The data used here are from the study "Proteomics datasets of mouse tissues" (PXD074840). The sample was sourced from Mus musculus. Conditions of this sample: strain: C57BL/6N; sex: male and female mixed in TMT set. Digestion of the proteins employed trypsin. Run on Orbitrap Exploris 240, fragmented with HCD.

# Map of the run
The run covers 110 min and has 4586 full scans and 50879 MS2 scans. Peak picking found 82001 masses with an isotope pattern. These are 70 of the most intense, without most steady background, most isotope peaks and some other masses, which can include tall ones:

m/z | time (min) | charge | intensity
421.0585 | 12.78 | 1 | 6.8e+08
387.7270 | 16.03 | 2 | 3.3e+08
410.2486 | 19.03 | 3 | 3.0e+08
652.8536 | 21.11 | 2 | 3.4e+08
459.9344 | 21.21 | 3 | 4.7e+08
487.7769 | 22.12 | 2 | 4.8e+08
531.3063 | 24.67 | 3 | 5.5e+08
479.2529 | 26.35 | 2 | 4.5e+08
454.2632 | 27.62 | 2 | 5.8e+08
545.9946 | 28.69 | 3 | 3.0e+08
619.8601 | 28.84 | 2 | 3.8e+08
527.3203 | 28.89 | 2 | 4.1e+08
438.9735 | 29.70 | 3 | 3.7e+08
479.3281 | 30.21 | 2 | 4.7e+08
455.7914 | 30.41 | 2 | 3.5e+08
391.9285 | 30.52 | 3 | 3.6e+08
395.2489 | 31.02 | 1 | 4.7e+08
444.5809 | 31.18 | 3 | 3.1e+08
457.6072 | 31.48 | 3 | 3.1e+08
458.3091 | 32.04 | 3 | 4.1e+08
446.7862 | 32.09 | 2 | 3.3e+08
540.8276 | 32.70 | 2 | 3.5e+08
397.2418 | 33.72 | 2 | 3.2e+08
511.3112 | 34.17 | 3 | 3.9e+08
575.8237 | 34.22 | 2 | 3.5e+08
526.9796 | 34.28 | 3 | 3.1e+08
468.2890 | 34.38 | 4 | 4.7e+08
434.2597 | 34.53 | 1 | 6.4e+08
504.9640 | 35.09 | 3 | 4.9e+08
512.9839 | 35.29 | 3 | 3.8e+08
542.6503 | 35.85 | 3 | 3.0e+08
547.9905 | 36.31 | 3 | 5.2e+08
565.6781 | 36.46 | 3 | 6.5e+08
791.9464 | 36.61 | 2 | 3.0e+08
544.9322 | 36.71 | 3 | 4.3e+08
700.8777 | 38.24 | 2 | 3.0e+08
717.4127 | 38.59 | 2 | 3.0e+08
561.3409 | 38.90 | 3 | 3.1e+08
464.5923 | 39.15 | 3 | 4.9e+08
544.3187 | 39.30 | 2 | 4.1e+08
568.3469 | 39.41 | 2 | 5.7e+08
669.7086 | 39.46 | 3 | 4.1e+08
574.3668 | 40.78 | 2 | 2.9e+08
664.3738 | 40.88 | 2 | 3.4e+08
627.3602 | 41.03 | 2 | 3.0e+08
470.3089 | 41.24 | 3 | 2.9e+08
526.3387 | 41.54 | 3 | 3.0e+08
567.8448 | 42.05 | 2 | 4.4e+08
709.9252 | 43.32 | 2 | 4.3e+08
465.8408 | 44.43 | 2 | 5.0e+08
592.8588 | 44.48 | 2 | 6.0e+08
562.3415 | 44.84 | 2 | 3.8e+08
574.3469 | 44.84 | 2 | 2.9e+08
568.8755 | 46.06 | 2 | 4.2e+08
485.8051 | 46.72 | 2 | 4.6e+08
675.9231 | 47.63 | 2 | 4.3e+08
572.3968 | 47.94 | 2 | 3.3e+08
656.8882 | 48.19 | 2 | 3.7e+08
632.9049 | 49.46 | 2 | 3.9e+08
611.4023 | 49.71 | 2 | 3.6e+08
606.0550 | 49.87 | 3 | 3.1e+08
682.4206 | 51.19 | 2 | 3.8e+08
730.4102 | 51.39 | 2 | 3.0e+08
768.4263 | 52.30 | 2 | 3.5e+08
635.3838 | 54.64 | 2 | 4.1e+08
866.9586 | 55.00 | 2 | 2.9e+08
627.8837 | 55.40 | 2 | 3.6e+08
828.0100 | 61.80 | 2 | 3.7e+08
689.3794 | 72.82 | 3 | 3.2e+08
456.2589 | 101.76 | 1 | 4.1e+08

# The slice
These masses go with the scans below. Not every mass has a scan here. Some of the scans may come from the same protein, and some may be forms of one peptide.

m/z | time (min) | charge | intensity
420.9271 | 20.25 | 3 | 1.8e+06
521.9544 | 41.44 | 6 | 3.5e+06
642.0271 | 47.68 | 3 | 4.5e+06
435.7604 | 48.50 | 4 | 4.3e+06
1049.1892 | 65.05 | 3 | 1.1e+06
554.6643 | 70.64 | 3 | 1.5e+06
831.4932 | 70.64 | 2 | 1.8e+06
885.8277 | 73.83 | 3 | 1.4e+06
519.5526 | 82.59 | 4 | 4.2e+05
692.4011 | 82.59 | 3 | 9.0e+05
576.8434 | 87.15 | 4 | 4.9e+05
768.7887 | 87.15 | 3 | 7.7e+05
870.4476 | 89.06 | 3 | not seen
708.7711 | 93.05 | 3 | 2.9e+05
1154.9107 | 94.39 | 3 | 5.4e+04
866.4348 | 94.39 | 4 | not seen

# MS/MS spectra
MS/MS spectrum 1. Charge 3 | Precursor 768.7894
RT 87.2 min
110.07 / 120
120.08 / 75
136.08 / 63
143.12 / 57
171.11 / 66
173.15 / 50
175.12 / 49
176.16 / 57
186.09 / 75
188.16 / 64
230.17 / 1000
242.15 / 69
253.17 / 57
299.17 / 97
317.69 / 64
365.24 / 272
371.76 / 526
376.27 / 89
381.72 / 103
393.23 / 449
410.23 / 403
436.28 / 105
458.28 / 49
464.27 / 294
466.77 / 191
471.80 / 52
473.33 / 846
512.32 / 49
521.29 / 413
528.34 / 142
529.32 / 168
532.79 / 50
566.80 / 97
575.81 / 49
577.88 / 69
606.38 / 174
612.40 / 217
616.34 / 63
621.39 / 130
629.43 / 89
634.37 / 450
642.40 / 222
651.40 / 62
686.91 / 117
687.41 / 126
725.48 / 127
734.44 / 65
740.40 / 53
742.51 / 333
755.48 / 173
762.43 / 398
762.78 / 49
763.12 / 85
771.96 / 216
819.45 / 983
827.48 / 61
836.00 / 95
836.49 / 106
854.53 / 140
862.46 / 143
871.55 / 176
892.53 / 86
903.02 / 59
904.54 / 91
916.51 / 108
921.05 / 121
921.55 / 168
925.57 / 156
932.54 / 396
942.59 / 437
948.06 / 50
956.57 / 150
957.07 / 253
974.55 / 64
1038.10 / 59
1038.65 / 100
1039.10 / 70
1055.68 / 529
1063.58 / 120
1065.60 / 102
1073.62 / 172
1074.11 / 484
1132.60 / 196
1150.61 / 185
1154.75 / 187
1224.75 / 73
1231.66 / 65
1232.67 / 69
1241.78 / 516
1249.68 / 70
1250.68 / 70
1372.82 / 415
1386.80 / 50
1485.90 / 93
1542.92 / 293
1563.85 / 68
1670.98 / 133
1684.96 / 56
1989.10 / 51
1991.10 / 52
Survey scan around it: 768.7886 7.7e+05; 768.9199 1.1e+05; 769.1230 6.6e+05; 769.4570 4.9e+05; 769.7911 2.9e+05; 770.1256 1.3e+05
ID: (tmt)-YAGLQGLMSVLAEIRPK(tmt)
Est. probability: 0.99
Annotated peaks: {"y1": 376.27, "y2": 473.33, "y3": 629.43, "y4": 742.51, "y4^2": 371.76, "y5": 871.55, "y6": 942.59, "y6^2": 471.80, "y7": 1055.68, "y7^2": 528.34, "y8": 1154.75, "y8^2": 577.88, "y9": 1241.78, "y9^2": 621.39, "y10": 1372.82, "y10^2": 686.91, "y11": 1485.90, "y12": 1542.92, "y12^2": 771.96, "y13": 1670.98, "y13^2": 836.00, "y14^2": 892.53, "y15^2": 921.05, "y16^2": 956.57, "b1": 393.23, "b2": 464.27, "b3": 521.29, "b4": 634.37, "b5": 762.43, "b6": 819.45, "b7": 932.54, "b8": 1063.58, "b9": 1150.61, "b10": 1249.68, "b15^2": 916.51, "y3-17": 612.40, "y4-17": 725.48, "y5-17": 854.53, "y6-17": 925.57, "y7-17": 1038.65, "y9-17": 1224.75, "y13-17^2": 827.48, "y16-17^2": 948.06, "b9-18": 1132.60, "b10-18": 1231.66, "a1": 365.24, "a4": 606.38, "a5": 734.44, "a7": 904.54, "precursor-18^3": 762.78, "precursor-17^3": 763.12, "internal GL-28": 143.12, "internal GL": 171.11, "internal QG": 186.09, "internal LQ": 242.15, "internal GLQ": 299.17, "imm. Y": 136.08, "tag ion": 230.17, "y10^2 iso1": 687.41, "y15^2 iso1": 921.55, "y16^2 iso1": 957.07, "b10-18 iso1": 1232.67, "b10 iso1": 1250.68}

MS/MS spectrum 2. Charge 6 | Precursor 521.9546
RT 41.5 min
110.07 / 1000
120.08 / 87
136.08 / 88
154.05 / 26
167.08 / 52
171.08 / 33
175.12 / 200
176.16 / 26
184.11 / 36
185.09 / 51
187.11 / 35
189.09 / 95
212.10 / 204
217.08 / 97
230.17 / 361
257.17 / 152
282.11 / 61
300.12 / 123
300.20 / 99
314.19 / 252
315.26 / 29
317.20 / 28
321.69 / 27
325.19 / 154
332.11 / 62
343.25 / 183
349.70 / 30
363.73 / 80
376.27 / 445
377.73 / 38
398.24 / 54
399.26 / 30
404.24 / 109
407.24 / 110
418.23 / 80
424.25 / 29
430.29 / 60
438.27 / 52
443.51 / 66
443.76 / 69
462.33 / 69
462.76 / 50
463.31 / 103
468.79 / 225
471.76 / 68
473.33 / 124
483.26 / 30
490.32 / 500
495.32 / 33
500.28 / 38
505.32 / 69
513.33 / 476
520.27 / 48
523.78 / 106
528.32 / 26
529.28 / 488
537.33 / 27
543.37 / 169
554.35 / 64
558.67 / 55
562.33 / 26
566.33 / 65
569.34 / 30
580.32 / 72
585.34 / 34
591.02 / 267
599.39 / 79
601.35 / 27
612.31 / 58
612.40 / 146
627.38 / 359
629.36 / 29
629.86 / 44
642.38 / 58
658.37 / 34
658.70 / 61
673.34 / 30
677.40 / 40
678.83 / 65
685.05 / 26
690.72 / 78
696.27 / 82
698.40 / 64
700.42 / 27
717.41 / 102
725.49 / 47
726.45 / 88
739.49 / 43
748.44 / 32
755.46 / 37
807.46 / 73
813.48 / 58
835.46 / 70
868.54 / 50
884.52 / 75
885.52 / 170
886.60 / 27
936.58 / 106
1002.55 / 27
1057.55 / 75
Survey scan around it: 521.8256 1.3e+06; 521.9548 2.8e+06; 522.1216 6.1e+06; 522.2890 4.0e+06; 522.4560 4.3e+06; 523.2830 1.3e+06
ID: (tmt)-LFHVSEDPSDPNEK(tmt)HPNLVHK(tmt)
Est. probability: 0.99
Annotated peaks: {"y1": 376.27, "y2": 513.33, "y2^2": 257.17, "y3": 612.40, "y4": 725.49, "y6": 936.58, "y6^2": 468.79, "y7^2": 537.33, "y10^3": 558.67, "y11^3": 591.02, "y12^3": 629.36, "y13^3": 658.37, "y14^3": 690.72, "b1": 343.25, "b2": 490.32, "b3": 627.38, "b3^2": 314.19, "b4": 726.45, "b4^2": 363.73, "b5": 813.48, "b5^2": 407.24, "b6^2": 471.76, "b7": 1057.55, "b7^2": 529.28, "b10^2": 678.83, "y2-18": 495.32, "b5-18^2": 398.24, "b6-18^2": 462.76, "b7-18^2": 520.27, "b9-18^2": 612.31, "a1": 315.26, "a2": 462.33, "a3": 599.39, "internal PS-18": 167.08, "internal PN-28": 184.11, "internal PS": 185.09, "internal VS": 187.11, "internal SE-28": 189.09, "internal PN": 212.10, "internal SE": 217.08, "internal DPS-18": 282.11, "internal DPS": 300.12, "internal PNL": 325.19, "internal SED": 332.11, "internal PNLV": 424.25, "internal NEK(tmt)": 601.35, "internal PNEK(tmt)": 698.40, "internal PNEK(tmt)H": 835.46, "imm. H": 110.07, "imm. F": 120.08, "tag ion": 230.17, "y13^3 iso1": 658.70}

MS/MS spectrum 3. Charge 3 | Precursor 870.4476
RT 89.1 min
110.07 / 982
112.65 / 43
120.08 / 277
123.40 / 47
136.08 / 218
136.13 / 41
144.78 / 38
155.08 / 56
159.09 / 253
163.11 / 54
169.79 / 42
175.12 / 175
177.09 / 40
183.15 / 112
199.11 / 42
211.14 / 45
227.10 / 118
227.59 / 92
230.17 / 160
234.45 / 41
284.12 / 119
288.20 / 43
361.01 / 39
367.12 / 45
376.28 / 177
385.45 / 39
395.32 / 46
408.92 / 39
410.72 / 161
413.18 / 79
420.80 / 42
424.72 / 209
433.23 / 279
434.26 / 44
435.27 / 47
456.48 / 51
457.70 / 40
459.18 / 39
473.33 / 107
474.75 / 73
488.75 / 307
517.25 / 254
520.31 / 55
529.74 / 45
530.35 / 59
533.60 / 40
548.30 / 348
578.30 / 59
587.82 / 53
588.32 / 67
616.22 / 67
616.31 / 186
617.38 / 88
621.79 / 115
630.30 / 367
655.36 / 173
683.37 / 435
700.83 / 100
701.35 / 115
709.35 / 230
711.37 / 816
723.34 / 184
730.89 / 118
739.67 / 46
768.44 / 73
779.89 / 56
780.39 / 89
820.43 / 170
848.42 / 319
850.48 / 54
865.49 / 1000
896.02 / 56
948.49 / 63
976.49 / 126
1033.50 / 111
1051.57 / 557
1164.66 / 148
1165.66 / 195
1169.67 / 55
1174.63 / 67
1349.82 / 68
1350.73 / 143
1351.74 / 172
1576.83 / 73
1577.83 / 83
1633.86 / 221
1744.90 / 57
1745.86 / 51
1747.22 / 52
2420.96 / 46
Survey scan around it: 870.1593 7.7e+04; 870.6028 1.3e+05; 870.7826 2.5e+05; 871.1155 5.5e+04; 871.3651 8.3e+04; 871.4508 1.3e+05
ID: (tmt)-GFNYHQGPEWLWPIGYFLR
Est. probability: 0.99
Annotated peaks: {"y1": 175.12, "y2": 288.20, "y3": 435.27, "y5": 655.36, "y6": 768.44, "y7": 865.49, "y8": 1051.57, "y9": 1164.66, "y10": 1350.73, "y12": 1576.83, "y13": 1633.86, "b2": 434.26, "b3": 548.30, "b4": 711.37, "b5": 848.42, "b5^2": 424.72, "b6": 976.49, "b6^2": 488.75, "b7": 1033.50, "b7^2": 517.25, "b9^2": 630.30, "b10^2": 723.34, "b11^2": 779.89, "y14-17": 1744.90, "b9-17^2": 621.79, "a3": 520.31, "a4": 683.37, "a5": 820.43, "a6": 948.49, "internal GP": 155.08, "internal PI-28": 183.15, "internal PE-28": 199.11, "internal PI": 211.14, "internal PE": 227.10, "internal GPE": 284.12, "internal PEW": 413.18, "internal PIGYF": 578.30, "imm. H": 110.07, "imm. F": 120.08, "imm. Y": 136.08, "imm. W": 159.09, "tag ion": 230.17, "b11^2 iso1": 780.39, "y9 iso1": 1165.66, "y10 iso1": 1351.74, "y12 iso1": 1577.83}

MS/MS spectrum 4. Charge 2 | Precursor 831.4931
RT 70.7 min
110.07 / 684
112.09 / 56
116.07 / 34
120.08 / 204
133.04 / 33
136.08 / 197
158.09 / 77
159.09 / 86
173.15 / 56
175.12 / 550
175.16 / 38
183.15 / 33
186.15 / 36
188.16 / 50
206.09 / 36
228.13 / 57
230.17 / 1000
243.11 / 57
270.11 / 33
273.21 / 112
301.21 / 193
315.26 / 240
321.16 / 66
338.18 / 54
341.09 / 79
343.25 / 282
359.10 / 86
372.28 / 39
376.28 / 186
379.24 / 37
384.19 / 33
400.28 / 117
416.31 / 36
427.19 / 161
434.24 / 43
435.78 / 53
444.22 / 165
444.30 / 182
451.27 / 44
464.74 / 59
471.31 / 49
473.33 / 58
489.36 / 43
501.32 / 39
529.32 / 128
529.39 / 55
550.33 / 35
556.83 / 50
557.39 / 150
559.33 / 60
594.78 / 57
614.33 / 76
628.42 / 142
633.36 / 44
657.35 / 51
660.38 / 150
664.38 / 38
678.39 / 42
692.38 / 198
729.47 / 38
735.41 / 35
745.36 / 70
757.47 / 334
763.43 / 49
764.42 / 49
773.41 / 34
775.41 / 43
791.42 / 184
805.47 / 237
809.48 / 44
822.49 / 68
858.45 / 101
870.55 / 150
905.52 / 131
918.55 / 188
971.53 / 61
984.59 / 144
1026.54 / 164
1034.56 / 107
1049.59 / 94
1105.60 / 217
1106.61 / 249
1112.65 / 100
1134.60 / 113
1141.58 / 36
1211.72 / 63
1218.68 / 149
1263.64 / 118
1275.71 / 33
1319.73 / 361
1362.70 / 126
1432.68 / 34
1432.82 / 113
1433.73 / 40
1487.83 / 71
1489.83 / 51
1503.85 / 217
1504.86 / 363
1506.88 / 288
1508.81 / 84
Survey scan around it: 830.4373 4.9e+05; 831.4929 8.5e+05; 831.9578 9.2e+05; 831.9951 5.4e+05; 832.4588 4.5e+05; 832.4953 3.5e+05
ID: (tmt)-LTLAELNQVLYR
Est. probability: 0.99
Annotated peaks: {"y1": 175.12, "y2": 338.18, "y3": 451.27, "y4": 550.33, "y5": 678.39, "y7": 905.52, "y8": 1034.56, "y9": 1105.60, "y10": 1218.68, "y11": 1319.73, "b1": 343.25, "b2": 444.30, "b3": 557.39, "b4": 628.42, "b5": 757.47, "b6": 870.55, "b7": 984.59, "b8": 1112.65, "b9": 1211.72, "y1-17": 158.09, "y2-17": 321.16, "y3-17": 434.24, "y6-17": 775.41, "a1": 315.26, "a2": 416.31, "a3": 529.39, "a5": 729.47, "precursor-18^2": 822.49, "imm. R-17": 112.09, "imm. Y": 136.08, "tag ion": 230.17}
Probable co-eluting peptide: (tmt)-AVEYLLMGIPGDR, 2+, precursor 831.96. Ions: b2 400.28, y4 444.22, b3 529.32, y6 614.33, b4 692.38, y7 745.36, b5 805.47, y8 858.45, b6 918.55, y9 971.53, b7 1049.59, b8 1106.61, y10 1134.60, y11 1263.64, y12 1362.70

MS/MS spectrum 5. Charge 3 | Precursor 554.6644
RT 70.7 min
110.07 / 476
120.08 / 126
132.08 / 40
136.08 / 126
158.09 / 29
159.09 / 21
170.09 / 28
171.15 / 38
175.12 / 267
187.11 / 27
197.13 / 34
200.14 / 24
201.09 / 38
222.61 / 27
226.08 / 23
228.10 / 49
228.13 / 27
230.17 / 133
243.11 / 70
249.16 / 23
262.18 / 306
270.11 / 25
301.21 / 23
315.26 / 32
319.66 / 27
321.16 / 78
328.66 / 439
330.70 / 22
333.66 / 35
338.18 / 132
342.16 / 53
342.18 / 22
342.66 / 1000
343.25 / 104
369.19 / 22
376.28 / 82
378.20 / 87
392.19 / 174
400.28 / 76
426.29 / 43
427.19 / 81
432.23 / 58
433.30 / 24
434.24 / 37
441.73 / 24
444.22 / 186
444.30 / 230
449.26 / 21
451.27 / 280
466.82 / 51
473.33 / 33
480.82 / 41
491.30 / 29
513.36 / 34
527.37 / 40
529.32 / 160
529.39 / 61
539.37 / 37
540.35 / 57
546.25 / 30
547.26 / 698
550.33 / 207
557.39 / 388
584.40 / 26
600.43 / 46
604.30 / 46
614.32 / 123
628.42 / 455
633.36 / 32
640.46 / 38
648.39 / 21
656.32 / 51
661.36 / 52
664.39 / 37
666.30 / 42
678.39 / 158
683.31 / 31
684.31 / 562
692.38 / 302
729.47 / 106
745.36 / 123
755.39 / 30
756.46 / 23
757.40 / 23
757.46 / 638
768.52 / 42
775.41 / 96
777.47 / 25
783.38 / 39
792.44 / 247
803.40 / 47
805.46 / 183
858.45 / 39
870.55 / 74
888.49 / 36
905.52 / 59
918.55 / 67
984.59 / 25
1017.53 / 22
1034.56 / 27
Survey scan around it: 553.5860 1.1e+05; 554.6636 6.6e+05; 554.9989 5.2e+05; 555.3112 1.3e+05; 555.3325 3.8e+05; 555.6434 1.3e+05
Same neutral mass as scan 4, in a different charge state and at about the same time. Recurring here: scan 4's b7, y1, y2, y3, y4, y5, y7 and y8.
ID: (tmt)-LTLAELNQVLYR
Est. probability: 0.99
Annotated peaks: {"y1": 175.12, "y2": 338.18, "y3": 451.27, "y4": 550.33, "y5": 678.39, "y6": 792.44, "y7": 905.52, "y8": 1034.56, "b1": 343.25, "b2": 444.30, "b3": 557.39, "b4": 628.42, "b5": 757.46, "b6": 870.55, "b7": 984.59, "y1-17": 158.09, "y2-17": 321.16, "y3-17": 434.24, "y5-17": 661.36, "y6-17": 775.41, "y7-17": 888.49, "y8-17": 1017.53, "b2-18": 426.29, "b3-18": 539.37, "a1": 315.26, "a3": 529.39, "a4": 600.43, "a5": 729.47, "internal NQV": 342.18, "imm. Y": 136.08, "tag ion": 230.17}

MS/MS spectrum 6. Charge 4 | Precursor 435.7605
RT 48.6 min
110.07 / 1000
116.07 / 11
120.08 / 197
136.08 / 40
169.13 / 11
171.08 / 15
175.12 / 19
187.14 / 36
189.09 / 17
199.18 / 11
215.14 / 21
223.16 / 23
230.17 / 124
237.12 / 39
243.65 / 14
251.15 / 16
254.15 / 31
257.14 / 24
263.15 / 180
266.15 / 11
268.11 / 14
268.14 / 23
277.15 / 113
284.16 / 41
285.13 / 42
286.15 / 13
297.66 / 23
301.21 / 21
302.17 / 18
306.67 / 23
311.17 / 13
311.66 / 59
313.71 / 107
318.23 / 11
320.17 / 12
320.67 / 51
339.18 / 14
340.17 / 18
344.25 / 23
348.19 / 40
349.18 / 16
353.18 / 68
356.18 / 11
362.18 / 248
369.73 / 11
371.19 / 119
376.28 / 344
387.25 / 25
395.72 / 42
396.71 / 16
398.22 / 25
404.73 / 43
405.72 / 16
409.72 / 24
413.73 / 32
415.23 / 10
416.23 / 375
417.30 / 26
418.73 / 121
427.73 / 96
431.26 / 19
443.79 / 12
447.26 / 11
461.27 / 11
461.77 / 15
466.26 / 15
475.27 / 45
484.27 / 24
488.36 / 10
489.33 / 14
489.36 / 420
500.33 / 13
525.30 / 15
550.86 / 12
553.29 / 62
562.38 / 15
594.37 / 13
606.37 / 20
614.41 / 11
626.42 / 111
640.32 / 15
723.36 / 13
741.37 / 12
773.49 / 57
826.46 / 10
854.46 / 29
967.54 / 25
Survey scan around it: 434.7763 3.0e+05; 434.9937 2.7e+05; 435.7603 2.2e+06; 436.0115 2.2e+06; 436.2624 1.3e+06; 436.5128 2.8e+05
ID: (tmt)-ADHSTLLFHLK(tmt)
Est. probability: 0.99
Annotated peaks: {"y1": 376.28, "y2": 489.36, "y3": 626.42, "y3^2": 313.71, "y4": 773.49, "y4^2": 387.25, "y5^2": 443.79, "y6^2": 500.33, "y7^2": 550.86, "y8^2": 594.37, "b1": 301.21, "b2": 416.23, "b3": 553.29, "b3^2": 277.15, "b4": 640.32, "b4^2": 320.67, "b5": 741.37, "b5^2": 371.19, "b6": 854.46, "b6^2": 427.73, "b7": 967.54, "b7^2": 484.27, "b3-18^2": 268.14, "b4-18^2": 311.66, "b5-18": 723.36, "b5-18^2": 362.18, "b6-18^2": 418.73, "b7-18^2": 475.27, "a3": 525.30, "a6": 826.46, "precursor-18^4": 431.26, "internal ST-18": 171.08, "internal TL-28": 187.14, "internal ST": 189.09, "internal TL": 215.14, "internal HL-28": 223.16, "internal HL": 251.15, "internal FH-28": 257.14, "internal STL-18": 284.16, "internal FH": 285.13, "internal STL": 302.17, "internal LFH": 398.22, "imm. H": 110.07, "imm. F": 120.08, "tag ion": 230.17}

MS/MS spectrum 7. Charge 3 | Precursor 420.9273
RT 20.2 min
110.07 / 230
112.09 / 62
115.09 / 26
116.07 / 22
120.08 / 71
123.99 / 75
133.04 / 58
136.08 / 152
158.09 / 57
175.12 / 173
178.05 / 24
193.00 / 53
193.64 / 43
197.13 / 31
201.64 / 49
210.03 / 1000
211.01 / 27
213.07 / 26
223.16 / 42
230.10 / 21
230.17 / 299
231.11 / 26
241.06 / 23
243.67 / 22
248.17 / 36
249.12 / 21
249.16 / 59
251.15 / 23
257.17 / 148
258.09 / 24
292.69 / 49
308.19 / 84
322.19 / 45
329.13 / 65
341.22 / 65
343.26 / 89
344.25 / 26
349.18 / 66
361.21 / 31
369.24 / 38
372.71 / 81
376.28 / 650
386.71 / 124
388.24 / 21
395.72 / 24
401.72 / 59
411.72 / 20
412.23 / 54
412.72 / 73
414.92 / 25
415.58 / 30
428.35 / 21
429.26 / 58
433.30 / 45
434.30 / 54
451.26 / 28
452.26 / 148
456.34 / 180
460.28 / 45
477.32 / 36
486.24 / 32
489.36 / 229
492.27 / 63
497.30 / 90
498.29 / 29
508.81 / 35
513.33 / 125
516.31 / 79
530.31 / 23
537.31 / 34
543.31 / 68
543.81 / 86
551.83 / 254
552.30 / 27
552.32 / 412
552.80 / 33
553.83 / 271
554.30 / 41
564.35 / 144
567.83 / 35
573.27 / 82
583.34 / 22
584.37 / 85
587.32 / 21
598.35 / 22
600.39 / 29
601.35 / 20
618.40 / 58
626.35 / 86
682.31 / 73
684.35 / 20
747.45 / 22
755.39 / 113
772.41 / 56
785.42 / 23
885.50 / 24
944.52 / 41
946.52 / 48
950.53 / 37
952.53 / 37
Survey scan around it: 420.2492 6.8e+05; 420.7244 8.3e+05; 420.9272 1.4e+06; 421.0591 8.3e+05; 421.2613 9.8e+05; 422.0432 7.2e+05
ID: (tmt)-REAGEIK(tmt)
Est. probability: 0.85
Annotated peaks: {"y1": 376.28, "y2": 489.36, "y3": 618.40, "b1^2": 193.64, "b4^2": 322.19, "b5": 772.41, "b5^2": 386.71, "b6": 885.50, "y3-18": 600.39, "b2-18": 497.30, "b2-17": 498.29, "b4-17": 626.35, "b5-17": 755.39, "precursor-18^3": 414.92, "imm. R-17": 112.09, "tag ion": 230.17}

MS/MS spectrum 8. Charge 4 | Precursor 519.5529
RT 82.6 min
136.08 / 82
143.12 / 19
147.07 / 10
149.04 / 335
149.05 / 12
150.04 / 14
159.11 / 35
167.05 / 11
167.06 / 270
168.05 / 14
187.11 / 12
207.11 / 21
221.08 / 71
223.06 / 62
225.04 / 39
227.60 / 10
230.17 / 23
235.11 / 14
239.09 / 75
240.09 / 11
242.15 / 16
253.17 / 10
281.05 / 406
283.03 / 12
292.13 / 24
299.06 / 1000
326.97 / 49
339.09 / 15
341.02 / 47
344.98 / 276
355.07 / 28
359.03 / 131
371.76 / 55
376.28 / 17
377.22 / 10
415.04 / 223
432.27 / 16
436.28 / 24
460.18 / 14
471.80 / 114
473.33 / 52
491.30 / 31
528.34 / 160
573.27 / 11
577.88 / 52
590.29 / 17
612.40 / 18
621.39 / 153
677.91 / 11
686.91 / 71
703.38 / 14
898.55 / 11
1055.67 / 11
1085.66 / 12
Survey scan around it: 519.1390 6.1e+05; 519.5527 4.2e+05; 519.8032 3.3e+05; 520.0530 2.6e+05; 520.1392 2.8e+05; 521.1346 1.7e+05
Against scan 1, this peptide measures about 229.16 Da lighter. The peaks in common include scan 1's y2, y4^2, y6^2, y7, y7^2, y8^2, y9^2 and y10^2. Moved by the same mass: that scan's b2 to 235.11, b3 to 292.13, b6 to 590.29, b7 to 703.38.
ID: YAGLQGLMSVLAEIRPK(tmt)
Est. probability: 0.99
Annotated peaks: {"y1": 376.28, "y2": 473.33, "y4^2": 371.76, "y5^2": 436.28, "y6^2": 471.80, "y7": 1055.67, "y7^2": 528.34, "y8^2": 577.88, "y9^2": 621.39, "y10^2": 686.91, "b2": 235.11, "b3": 292.13, "b6": 590.29, "b7": 703.38, "y3-17": 612.40, "y10-18^2": 677.91, "b6-17": 573.27, "a2": 207.11, "internal AGL": 242.15, "imm. Y": 136.08, "tag ion": 230.17}

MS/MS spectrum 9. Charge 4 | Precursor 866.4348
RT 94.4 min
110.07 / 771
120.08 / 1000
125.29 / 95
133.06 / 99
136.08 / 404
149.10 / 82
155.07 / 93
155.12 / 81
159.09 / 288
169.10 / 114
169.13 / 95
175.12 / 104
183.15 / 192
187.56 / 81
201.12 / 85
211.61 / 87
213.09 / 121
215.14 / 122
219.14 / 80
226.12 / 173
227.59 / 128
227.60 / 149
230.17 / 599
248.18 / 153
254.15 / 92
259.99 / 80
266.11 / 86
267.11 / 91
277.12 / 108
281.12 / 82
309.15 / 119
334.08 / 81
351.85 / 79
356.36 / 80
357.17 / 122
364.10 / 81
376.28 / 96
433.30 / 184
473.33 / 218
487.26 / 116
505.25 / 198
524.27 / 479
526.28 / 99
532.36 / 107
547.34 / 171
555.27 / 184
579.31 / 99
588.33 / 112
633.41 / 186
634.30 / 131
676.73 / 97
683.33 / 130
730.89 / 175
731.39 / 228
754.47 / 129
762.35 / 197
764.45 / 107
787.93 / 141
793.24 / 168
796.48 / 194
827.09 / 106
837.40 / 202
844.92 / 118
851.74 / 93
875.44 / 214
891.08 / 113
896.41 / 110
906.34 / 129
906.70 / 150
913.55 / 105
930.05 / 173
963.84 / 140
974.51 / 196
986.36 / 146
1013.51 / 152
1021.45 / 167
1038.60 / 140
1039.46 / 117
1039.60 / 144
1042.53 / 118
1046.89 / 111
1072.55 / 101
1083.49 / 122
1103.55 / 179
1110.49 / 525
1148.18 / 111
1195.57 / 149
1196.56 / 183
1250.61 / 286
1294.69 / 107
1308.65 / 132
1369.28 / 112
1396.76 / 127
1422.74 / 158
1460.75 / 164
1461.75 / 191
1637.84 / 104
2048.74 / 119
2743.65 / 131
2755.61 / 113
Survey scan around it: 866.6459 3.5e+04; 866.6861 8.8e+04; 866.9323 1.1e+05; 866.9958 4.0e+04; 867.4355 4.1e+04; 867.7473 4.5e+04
ID: (tmt)-MYPTDDSAPLPAGTLDQPLFEVIQEAMQR
Est. probability: 0.90
Annotated peaks: {"y1": 175.12, "y4": 505.25, "y5": 634.30, "y6": 762.35, "y7": 875.44, "y8": 974.51, "y9": 1103.55, "y10": 1250.61, "y12": 1460.75, "b2": 524.27, "b5": 837.40, "b7": 1039.46, "b8": 1110.49, "b7-18": 1021.45, "internal PAG": 226.12, "internal LDQ": 357.17, "internal PLFE": 487.26, "internal PAGTLD": 555.27, "imm. F": 120.08, "imm. Y": 136.08, "tag ion": 230.17, "y12 iso1": 1461.75}
Probable co-eluting peptide: (tmt)-FGIIC(cam)MEDLIHEIYTVGK(tmt), 3+, precursor 866.14. Ions: y1 376.28, y2 433.30, y3 532.36, b3 547.34, y4 633.41, y5 796.48, y7 1038.60, b8 1195.57, b9 1308.65

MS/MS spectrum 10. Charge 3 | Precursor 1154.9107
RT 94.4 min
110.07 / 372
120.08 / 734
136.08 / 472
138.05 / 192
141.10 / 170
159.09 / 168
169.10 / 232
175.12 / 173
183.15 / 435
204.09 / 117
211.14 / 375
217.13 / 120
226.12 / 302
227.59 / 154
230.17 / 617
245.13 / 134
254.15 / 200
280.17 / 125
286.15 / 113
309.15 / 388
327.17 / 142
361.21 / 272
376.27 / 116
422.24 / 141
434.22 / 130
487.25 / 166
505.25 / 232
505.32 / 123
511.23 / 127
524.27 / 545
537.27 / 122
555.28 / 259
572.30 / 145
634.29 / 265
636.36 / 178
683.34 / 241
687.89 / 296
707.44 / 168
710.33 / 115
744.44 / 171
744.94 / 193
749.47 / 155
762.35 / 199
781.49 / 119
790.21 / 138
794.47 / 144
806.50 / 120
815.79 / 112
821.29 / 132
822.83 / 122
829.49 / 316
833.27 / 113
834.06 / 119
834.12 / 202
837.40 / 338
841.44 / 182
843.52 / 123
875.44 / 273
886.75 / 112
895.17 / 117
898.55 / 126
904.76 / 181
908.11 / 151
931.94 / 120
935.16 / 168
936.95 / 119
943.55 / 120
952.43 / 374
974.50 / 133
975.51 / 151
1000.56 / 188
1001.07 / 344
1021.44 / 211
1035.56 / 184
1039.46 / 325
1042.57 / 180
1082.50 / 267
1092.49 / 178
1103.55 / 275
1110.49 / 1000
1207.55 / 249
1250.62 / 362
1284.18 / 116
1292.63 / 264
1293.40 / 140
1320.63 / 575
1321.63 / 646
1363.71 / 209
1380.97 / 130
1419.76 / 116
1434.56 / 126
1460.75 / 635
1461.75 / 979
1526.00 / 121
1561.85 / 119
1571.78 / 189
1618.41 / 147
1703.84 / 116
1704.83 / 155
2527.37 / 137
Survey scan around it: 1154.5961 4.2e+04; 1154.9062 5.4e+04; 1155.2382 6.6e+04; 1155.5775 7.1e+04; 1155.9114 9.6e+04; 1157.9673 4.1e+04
The same neutral mass as scan 9, at another charge and at about the same time. Shared peaks include scan 9's y4, y5, y6, y7, y8, y9, y10 and y12.
ID: (tmt)-MYPTDDSAPLPAGTLDQPLFEVIQEAMQR
Est. probability: 0.99
Annotated peaks: {"y1": 175.12, "y3": 434.22, "y4": 505.25, "y5": 634.29, "y6": 762.35, "y7": 875.44, "y8": 974.50, "y9": 1103.55, "y10": 1250.62, "y11": 1363.71, "y12": 1460.75, "y14": 1703.84, "b1": 361.21, "b2": 524.27, "b5": 837.40, "b6": 952.43, "b7": 1039.46, "b8": 1110.49, "b9": 1207.55, "b10": 1320.63, "y2-17": 286.15, "y13-17": 1571.78, "b7-18": 1021.44, "b8-18": 1092.49, "a8": 1082.50, "a10": 1292.63, "internal PAG": 226.12, "internal PAGT": 327.17, "internal PLFE": 487.25, "internal PAGTLD": 555.28, "imm. F": 120.08, "imm. Y": 136.08, "tag ion": 230.17, "y8 iso1": 975.51, "b10 iso1": 1321.63, "y12 iso1": 1461.75, "y14 iso1": 1704.83}

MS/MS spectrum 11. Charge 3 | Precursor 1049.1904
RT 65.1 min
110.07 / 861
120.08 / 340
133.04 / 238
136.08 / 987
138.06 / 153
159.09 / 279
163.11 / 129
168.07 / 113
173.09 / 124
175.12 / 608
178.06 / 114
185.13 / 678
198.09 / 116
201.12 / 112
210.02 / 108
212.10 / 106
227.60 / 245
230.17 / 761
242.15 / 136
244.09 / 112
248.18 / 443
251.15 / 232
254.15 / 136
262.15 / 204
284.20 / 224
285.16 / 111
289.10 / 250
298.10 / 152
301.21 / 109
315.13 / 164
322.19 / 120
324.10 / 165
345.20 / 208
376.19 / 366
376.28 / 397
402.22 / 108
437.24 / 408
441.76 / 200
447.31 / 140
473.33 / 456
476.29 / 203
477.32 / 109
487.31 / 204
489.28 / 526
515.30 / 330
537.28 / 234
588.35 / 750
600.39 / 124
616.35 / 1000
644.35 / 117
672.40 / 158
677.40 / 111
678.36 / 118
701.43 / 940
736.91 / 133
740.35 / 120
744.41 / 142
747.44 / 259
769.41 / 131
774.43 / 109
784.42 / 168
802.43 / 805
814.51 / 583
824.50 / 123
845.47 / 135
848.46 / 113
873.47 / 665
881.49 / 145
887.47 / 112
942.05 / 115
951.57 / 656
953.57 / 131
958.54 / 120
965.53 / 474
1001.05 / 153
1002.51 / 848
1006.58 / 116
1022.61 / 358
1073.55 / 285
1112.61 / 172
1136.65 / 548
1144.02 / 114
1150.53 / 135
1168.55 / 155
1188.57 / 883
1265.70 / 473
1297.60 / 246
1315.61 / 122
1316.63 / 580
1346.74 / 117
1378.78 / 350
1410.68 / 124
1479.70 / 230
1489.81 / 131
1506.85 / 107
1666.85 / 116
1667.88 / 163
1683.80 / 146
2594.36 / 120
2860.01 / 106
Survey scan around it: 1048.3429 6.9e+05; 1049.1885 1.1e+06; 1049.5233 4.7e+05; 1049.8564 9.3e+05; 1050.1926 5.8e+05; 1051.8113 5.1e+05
ID: (tmt)-DGLTWAEADQYC(cam)QLENAHLLVINSR
Est. probability: 0.99
Annotated peaks: {"y1": 175.12, "y2": 262.15, "y3": 376.19, "y4": 489.28, "y5": 588.35, "y6": 701.43, "y7": 814.51, "y8": 951.57, "y8^2": 476.29, "y9": 1022.61, "y10": 1136.65, "y11": 1265.70, "y12": 1378.78, "y13": 1506.85, "b1": 345.20, "b2": 402.22, "b3": 515.30, "b4": 616.35, "b5": 802.43, "b6": 873.47, "b7": 1002.51, "b8": 1073.55, "b9": 1188.57, "b10": 1316.63, "b11": 1479.70, "y13-17": 1489.81, "b5-18": 784.42, "a3": 487.31, "a5": 774.43, "a6": 845.47, "internal QL": 242.15, "internal DQ": 244.09, "internal HL": 251.15, "internal C(cam)Q": 289.10, "internal ADQ": 315.13, "internal AHL": 322.19, "internal YC(cam)": 324.10, "imm. H": 110.07, "imm. C(cam)": 133.04, "imm. Y": 136.08, "imm. W": 159.09, "tag ion": 230.17}

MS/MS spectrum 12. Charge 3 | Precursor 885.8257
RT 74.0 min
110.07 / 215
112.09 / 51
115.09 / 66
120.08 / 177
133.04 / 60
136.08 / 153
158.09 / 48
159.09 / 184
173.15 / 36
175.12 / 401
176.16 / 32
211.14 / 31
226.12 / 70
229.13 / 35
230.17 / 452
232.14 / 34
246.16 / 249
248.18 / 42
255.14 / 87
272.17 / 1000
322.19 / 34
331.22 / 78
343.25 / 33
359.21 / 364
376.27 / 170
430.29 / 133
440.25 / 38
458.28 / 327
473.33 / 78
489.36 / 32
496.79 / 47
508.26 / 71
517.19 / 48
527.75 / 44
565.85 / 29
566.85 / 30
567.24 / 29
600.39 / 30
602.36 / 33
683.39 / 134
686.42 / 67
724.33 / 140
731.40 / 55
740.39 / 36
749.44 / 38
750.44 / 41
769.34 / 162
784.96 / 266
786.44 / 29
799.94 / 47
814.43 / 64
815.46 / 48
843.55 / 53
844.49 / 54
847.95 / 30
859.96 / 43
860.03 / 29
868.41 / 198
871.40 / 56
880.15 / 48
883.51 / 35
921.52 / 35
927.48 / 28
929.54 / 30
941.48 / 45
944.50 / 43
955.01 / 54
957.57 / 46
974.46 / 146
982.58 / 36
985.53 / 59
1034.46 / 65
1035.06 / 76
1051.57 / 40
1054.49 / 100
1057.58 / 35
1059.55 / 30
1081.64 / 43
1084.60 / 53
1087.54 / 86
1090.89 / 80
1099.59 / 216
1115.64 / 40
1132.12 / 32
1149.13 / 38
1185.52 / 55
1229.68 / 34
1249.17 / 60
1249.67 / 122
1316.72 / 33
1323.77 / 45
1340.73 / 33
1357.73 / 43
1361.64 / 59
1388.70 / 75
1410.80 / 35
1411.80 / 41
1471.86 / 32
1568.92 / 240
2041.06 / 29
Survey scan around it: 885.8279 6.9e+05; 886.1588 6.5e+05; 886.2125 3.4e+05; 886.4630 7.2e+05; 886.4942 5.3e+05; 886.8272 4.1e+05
ID: (tmt)-EVPQMC(cam)IPGK(tmt)IEEVVLEAR
Est. probability: 0.99
Annotated peaks: {"y1": 175.12, "y2": 246.16, "y6": 686.42, "y7": 815.46, "y8": 944.50, "y9": 1057.58, "y11": 1471.86, "y12": 1568.92, "y12^2": 784.96, "y14^2": 921.52, "y17^2": 1099.59, "y18^2": 1149.13, "b1": 359.21, "b2": 458.28, "b4": 683.39, "b5": 814.43, "b6": 974.46, "b7": 1087.54, "b10^2": 799.94, "b13^2": 985.53, "b14^2": 1035.06, "b15^2": 1084.60, "y1-17": 158.09, "y2-17": 229.13, "y8-17": 927.48, "a1": 331.22, "a2": 430.29, "a5": 786.44, "a7": 1059.55, "precursor-17^3": 880.15, "internal PQMC(cam)": 517.19, "internal K(tmt)IE": 600.39, "internal PGK(tmt)IEE": 883.51, "imm. R-17": 112.09, "imm. C(cam)": 133.04, "tag ion": 230.17}
Probable co-eluting peptide: (tmt)-YDTDFYVLDK(tmt)YPLAVRPFYTMPDPR, 4+, precursor 885.96. Ions: y2 272.17, b2 508.26, b4 724.33, b5 871.40, b6 1034.46, b9 1361.64

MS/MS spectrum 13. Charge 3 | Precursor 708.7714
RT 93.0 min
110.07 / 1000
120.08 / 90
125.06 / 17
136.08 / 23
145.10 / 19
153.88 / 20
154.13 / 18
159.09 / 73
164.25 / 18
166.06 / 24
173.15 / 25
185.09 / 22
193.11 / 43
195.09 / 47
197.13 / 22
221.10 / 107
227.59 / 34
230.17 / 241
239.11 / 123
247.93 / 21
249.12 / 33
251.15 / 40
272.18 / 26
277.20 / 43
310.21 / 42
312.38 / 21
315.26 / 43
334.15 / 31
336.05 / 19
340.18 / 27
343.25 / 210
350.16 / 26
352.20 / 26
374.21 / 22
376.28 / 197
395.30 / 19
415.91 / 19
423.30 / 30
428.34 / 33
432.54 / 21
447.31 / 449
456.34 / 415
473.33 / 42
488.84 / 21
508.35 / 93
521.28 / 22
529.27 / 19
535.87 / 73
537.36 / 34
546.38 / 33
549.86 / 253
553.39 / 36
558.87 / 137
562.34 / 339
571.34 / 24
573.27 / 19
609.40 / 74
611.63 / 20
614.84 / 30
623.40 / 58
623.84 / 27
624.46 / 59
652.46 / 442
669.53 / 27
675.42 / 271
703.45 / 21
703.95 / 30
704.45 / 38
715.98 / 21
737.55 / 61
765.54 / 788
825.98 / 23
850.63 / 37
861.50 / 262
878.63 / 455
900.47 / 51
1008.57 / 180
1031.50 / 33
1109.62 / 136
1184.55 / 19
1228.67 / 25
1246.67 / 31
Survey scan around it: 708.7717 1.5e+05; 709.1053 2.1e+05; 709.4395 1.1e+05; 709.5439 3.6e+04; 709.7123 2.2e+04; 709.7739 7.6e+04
ID: (tmt)-LLPVLIHTFWIDAK(tmt)
Est. probability: 0.99
Annotated peaks: {"y1": 376.28, "y2": 447.31, "y3": 562.34, "y4": 675.42, "y5": 861.50, "y6": 1008.57, "y7": 1109.62, "y8": 1246.67, "y8^2": 623.84, "b1": 343.25, "b2": 456.34, "b3": 553.39, "b4": 652.46, "b5": 765.54, "b6": 878.63, "b7^2": 508.35, "b8^2": 558.87, "y8-18": 1228.67, "y8-18^2": 614.84, "y12-18^2": 825.98, "b8-18^2": 549.86, "b9-18^2": 623.40, "a1": 315.26, "a2": 428.34, "a4": 624.46, "a5": 737.55, "a6": 850.63, "internal PV": 197.13, "internal HT-18": 221.10, "internal HT": 239.11, "internal TF": 249.12, "internal IH": 251.15, "internal LPV": 310.21, "internal FW": 334.15, "internal IHT": 352.20, "internal LPVL": 423.30, "imm. H": 110.07, "imm. F": 120.08, "imm. W": 159.09, "tag ion": 230.17}

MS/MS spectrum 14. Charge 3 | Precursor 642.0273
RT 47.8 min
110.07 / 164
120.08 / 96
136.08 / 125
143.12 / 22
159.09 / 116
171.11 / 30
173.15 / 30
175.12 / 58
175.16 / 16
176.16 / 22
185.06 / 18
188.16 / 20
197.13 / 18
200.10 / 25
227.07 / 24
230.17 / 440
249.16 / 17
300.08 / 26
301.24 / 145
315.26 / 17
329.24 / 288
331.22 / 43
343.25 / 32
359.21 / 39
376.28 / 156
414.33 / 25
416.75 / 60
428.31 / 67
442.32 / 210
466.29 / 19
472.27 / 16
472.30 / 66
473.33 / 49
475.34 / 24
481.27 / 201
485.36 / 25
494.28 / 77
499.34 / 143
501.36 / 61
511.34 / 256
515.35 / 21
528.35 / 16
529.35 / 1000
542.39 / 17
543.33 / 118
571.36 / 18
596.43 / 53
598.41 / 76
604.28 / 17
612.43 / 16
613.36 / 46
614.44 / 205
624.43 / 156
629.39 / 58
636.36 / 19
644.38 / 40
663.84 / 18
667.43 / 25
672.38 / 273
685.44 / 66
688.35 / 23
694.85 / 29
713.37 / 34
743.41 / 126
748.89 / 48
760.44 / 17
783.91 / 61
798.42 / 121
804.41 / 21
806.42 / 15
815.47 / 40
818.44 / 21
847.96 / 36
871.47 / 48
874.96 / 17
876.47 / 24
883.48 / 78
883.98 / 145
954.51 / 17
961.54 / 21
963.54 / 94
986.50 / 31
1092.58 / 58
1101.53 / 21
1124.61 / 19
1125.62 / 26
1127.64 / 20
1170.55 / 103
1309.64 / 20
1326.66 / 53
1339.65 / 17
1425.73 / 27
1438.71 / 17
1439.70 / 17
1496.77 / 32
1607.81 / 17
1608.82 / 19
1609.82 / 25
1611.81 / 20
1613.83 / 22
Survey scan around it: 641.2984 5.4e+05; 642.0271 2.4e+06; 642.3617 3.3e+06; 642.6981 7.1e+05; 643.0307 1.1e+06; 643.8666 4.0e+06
ID: (tmt)-VVAVSYDEWNRK(tmt)
Est. probability: 0.99
Annotated peaks: {"y1": 376.28, "y4^2": 416.75, "y5": 961.54, "y5^2": 481.27, "y8": 1326.66, "y8^2": 663.84, "y9": 1425.73, "y9^2": 713.37, "y10": 1496.77, "y10^2": 748.89, "y11^2": 798.42, "b1": 329.24, "b2": 428.31, "b3": 499.34, "b4": 598.41, "b5": 685.44, "b7": 963.54, "b8": 1092.58, "y2-17": 515.35, "y3-17": 629.39, "y4-17": 815.47, "y5-18^2": 472.27, "y8-17": 1309.64, "b5-18": 667.43, "a1": 301.24, "imm. Y": 136.08, "imm. W": 159.09, "tag ion": 230.17}

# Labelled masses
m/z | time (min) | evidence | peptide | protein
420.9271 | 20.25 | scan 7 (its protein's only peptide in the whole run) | (tmt)-REAGEIK(tmt) | Usp45 (rests on one peptide)
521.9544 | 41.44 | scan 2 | (tmt)-LFHVSEDPSDPNEK(tmt)HPNLVHK(tmt) | Agl
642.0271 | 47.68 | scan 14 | (tmt)-VVAVSYDEWNRK(tmt) | Agl
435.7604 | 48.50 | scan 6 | (tmt)-ADHSTLLFHLK(tmt) | Asgr2
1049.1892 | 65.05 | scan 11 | (tmt)-DGLTWAEADQYC(cam)QLENAHLLVINSR | Asgr2
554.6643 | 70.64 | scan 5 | (tmt)-LTLAELNQVLYR | Agl
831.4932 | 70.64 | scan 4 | (tmt)-LTLAELNQVLYR | Agl
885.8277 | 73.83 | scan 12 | (tmt)-EVPQMC(cam)IPGK(tmt)IEEVVLEAR | Agl
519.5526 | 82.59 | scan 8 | YAGLQGLMSVLAEIRPK(tmt) | Agl
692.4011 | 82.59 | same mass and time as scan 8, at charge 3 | YAGLQGLMSVLAEIRPK(tmt) | Agl
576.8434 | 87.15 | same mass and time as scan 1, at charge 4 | (tmt)-YAGLQGLMSVLAEIRPK(tmt) | Agl
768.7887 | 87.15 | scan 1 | (tmt)-YAGLQGLMSVLAEIRPK(tmt) | Agl
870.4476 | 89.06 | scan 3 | (tmt)-GFNYHQGPEWLWPIGYFLR | Agl
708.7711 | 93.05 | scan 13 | (tmt)-LLPVLIHTFWIDAK(tmt) | Mtx1
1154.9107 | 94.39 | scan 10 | (tmt)-MYPTDDSAPLPAGTLDQPLFEVIQEAMQR | Agl
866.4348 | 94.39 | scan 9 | (tmt)-MYPTDDSAPLPAGTLDQPLFEVIQEAMQR | Agl

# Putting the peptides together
- Scans 1, 2, 3, 4, 5, 8, 9, 10, 12 and 14: 7 peptides of Glycogen debranching enzyme (Agl, F8VPN4). These scans cover residues 762-780, 899-910, 933-949, 1182-1210, 1319-1330, 1338-1358 and 1442-1460 of its 1532 residues.
- Scans 6 and 11: 2 peptides of Asialoglycoprotein receptor 2 (Asgr2, P24721). These scans cover residues 136-146 and 187-211 of its 301 residues.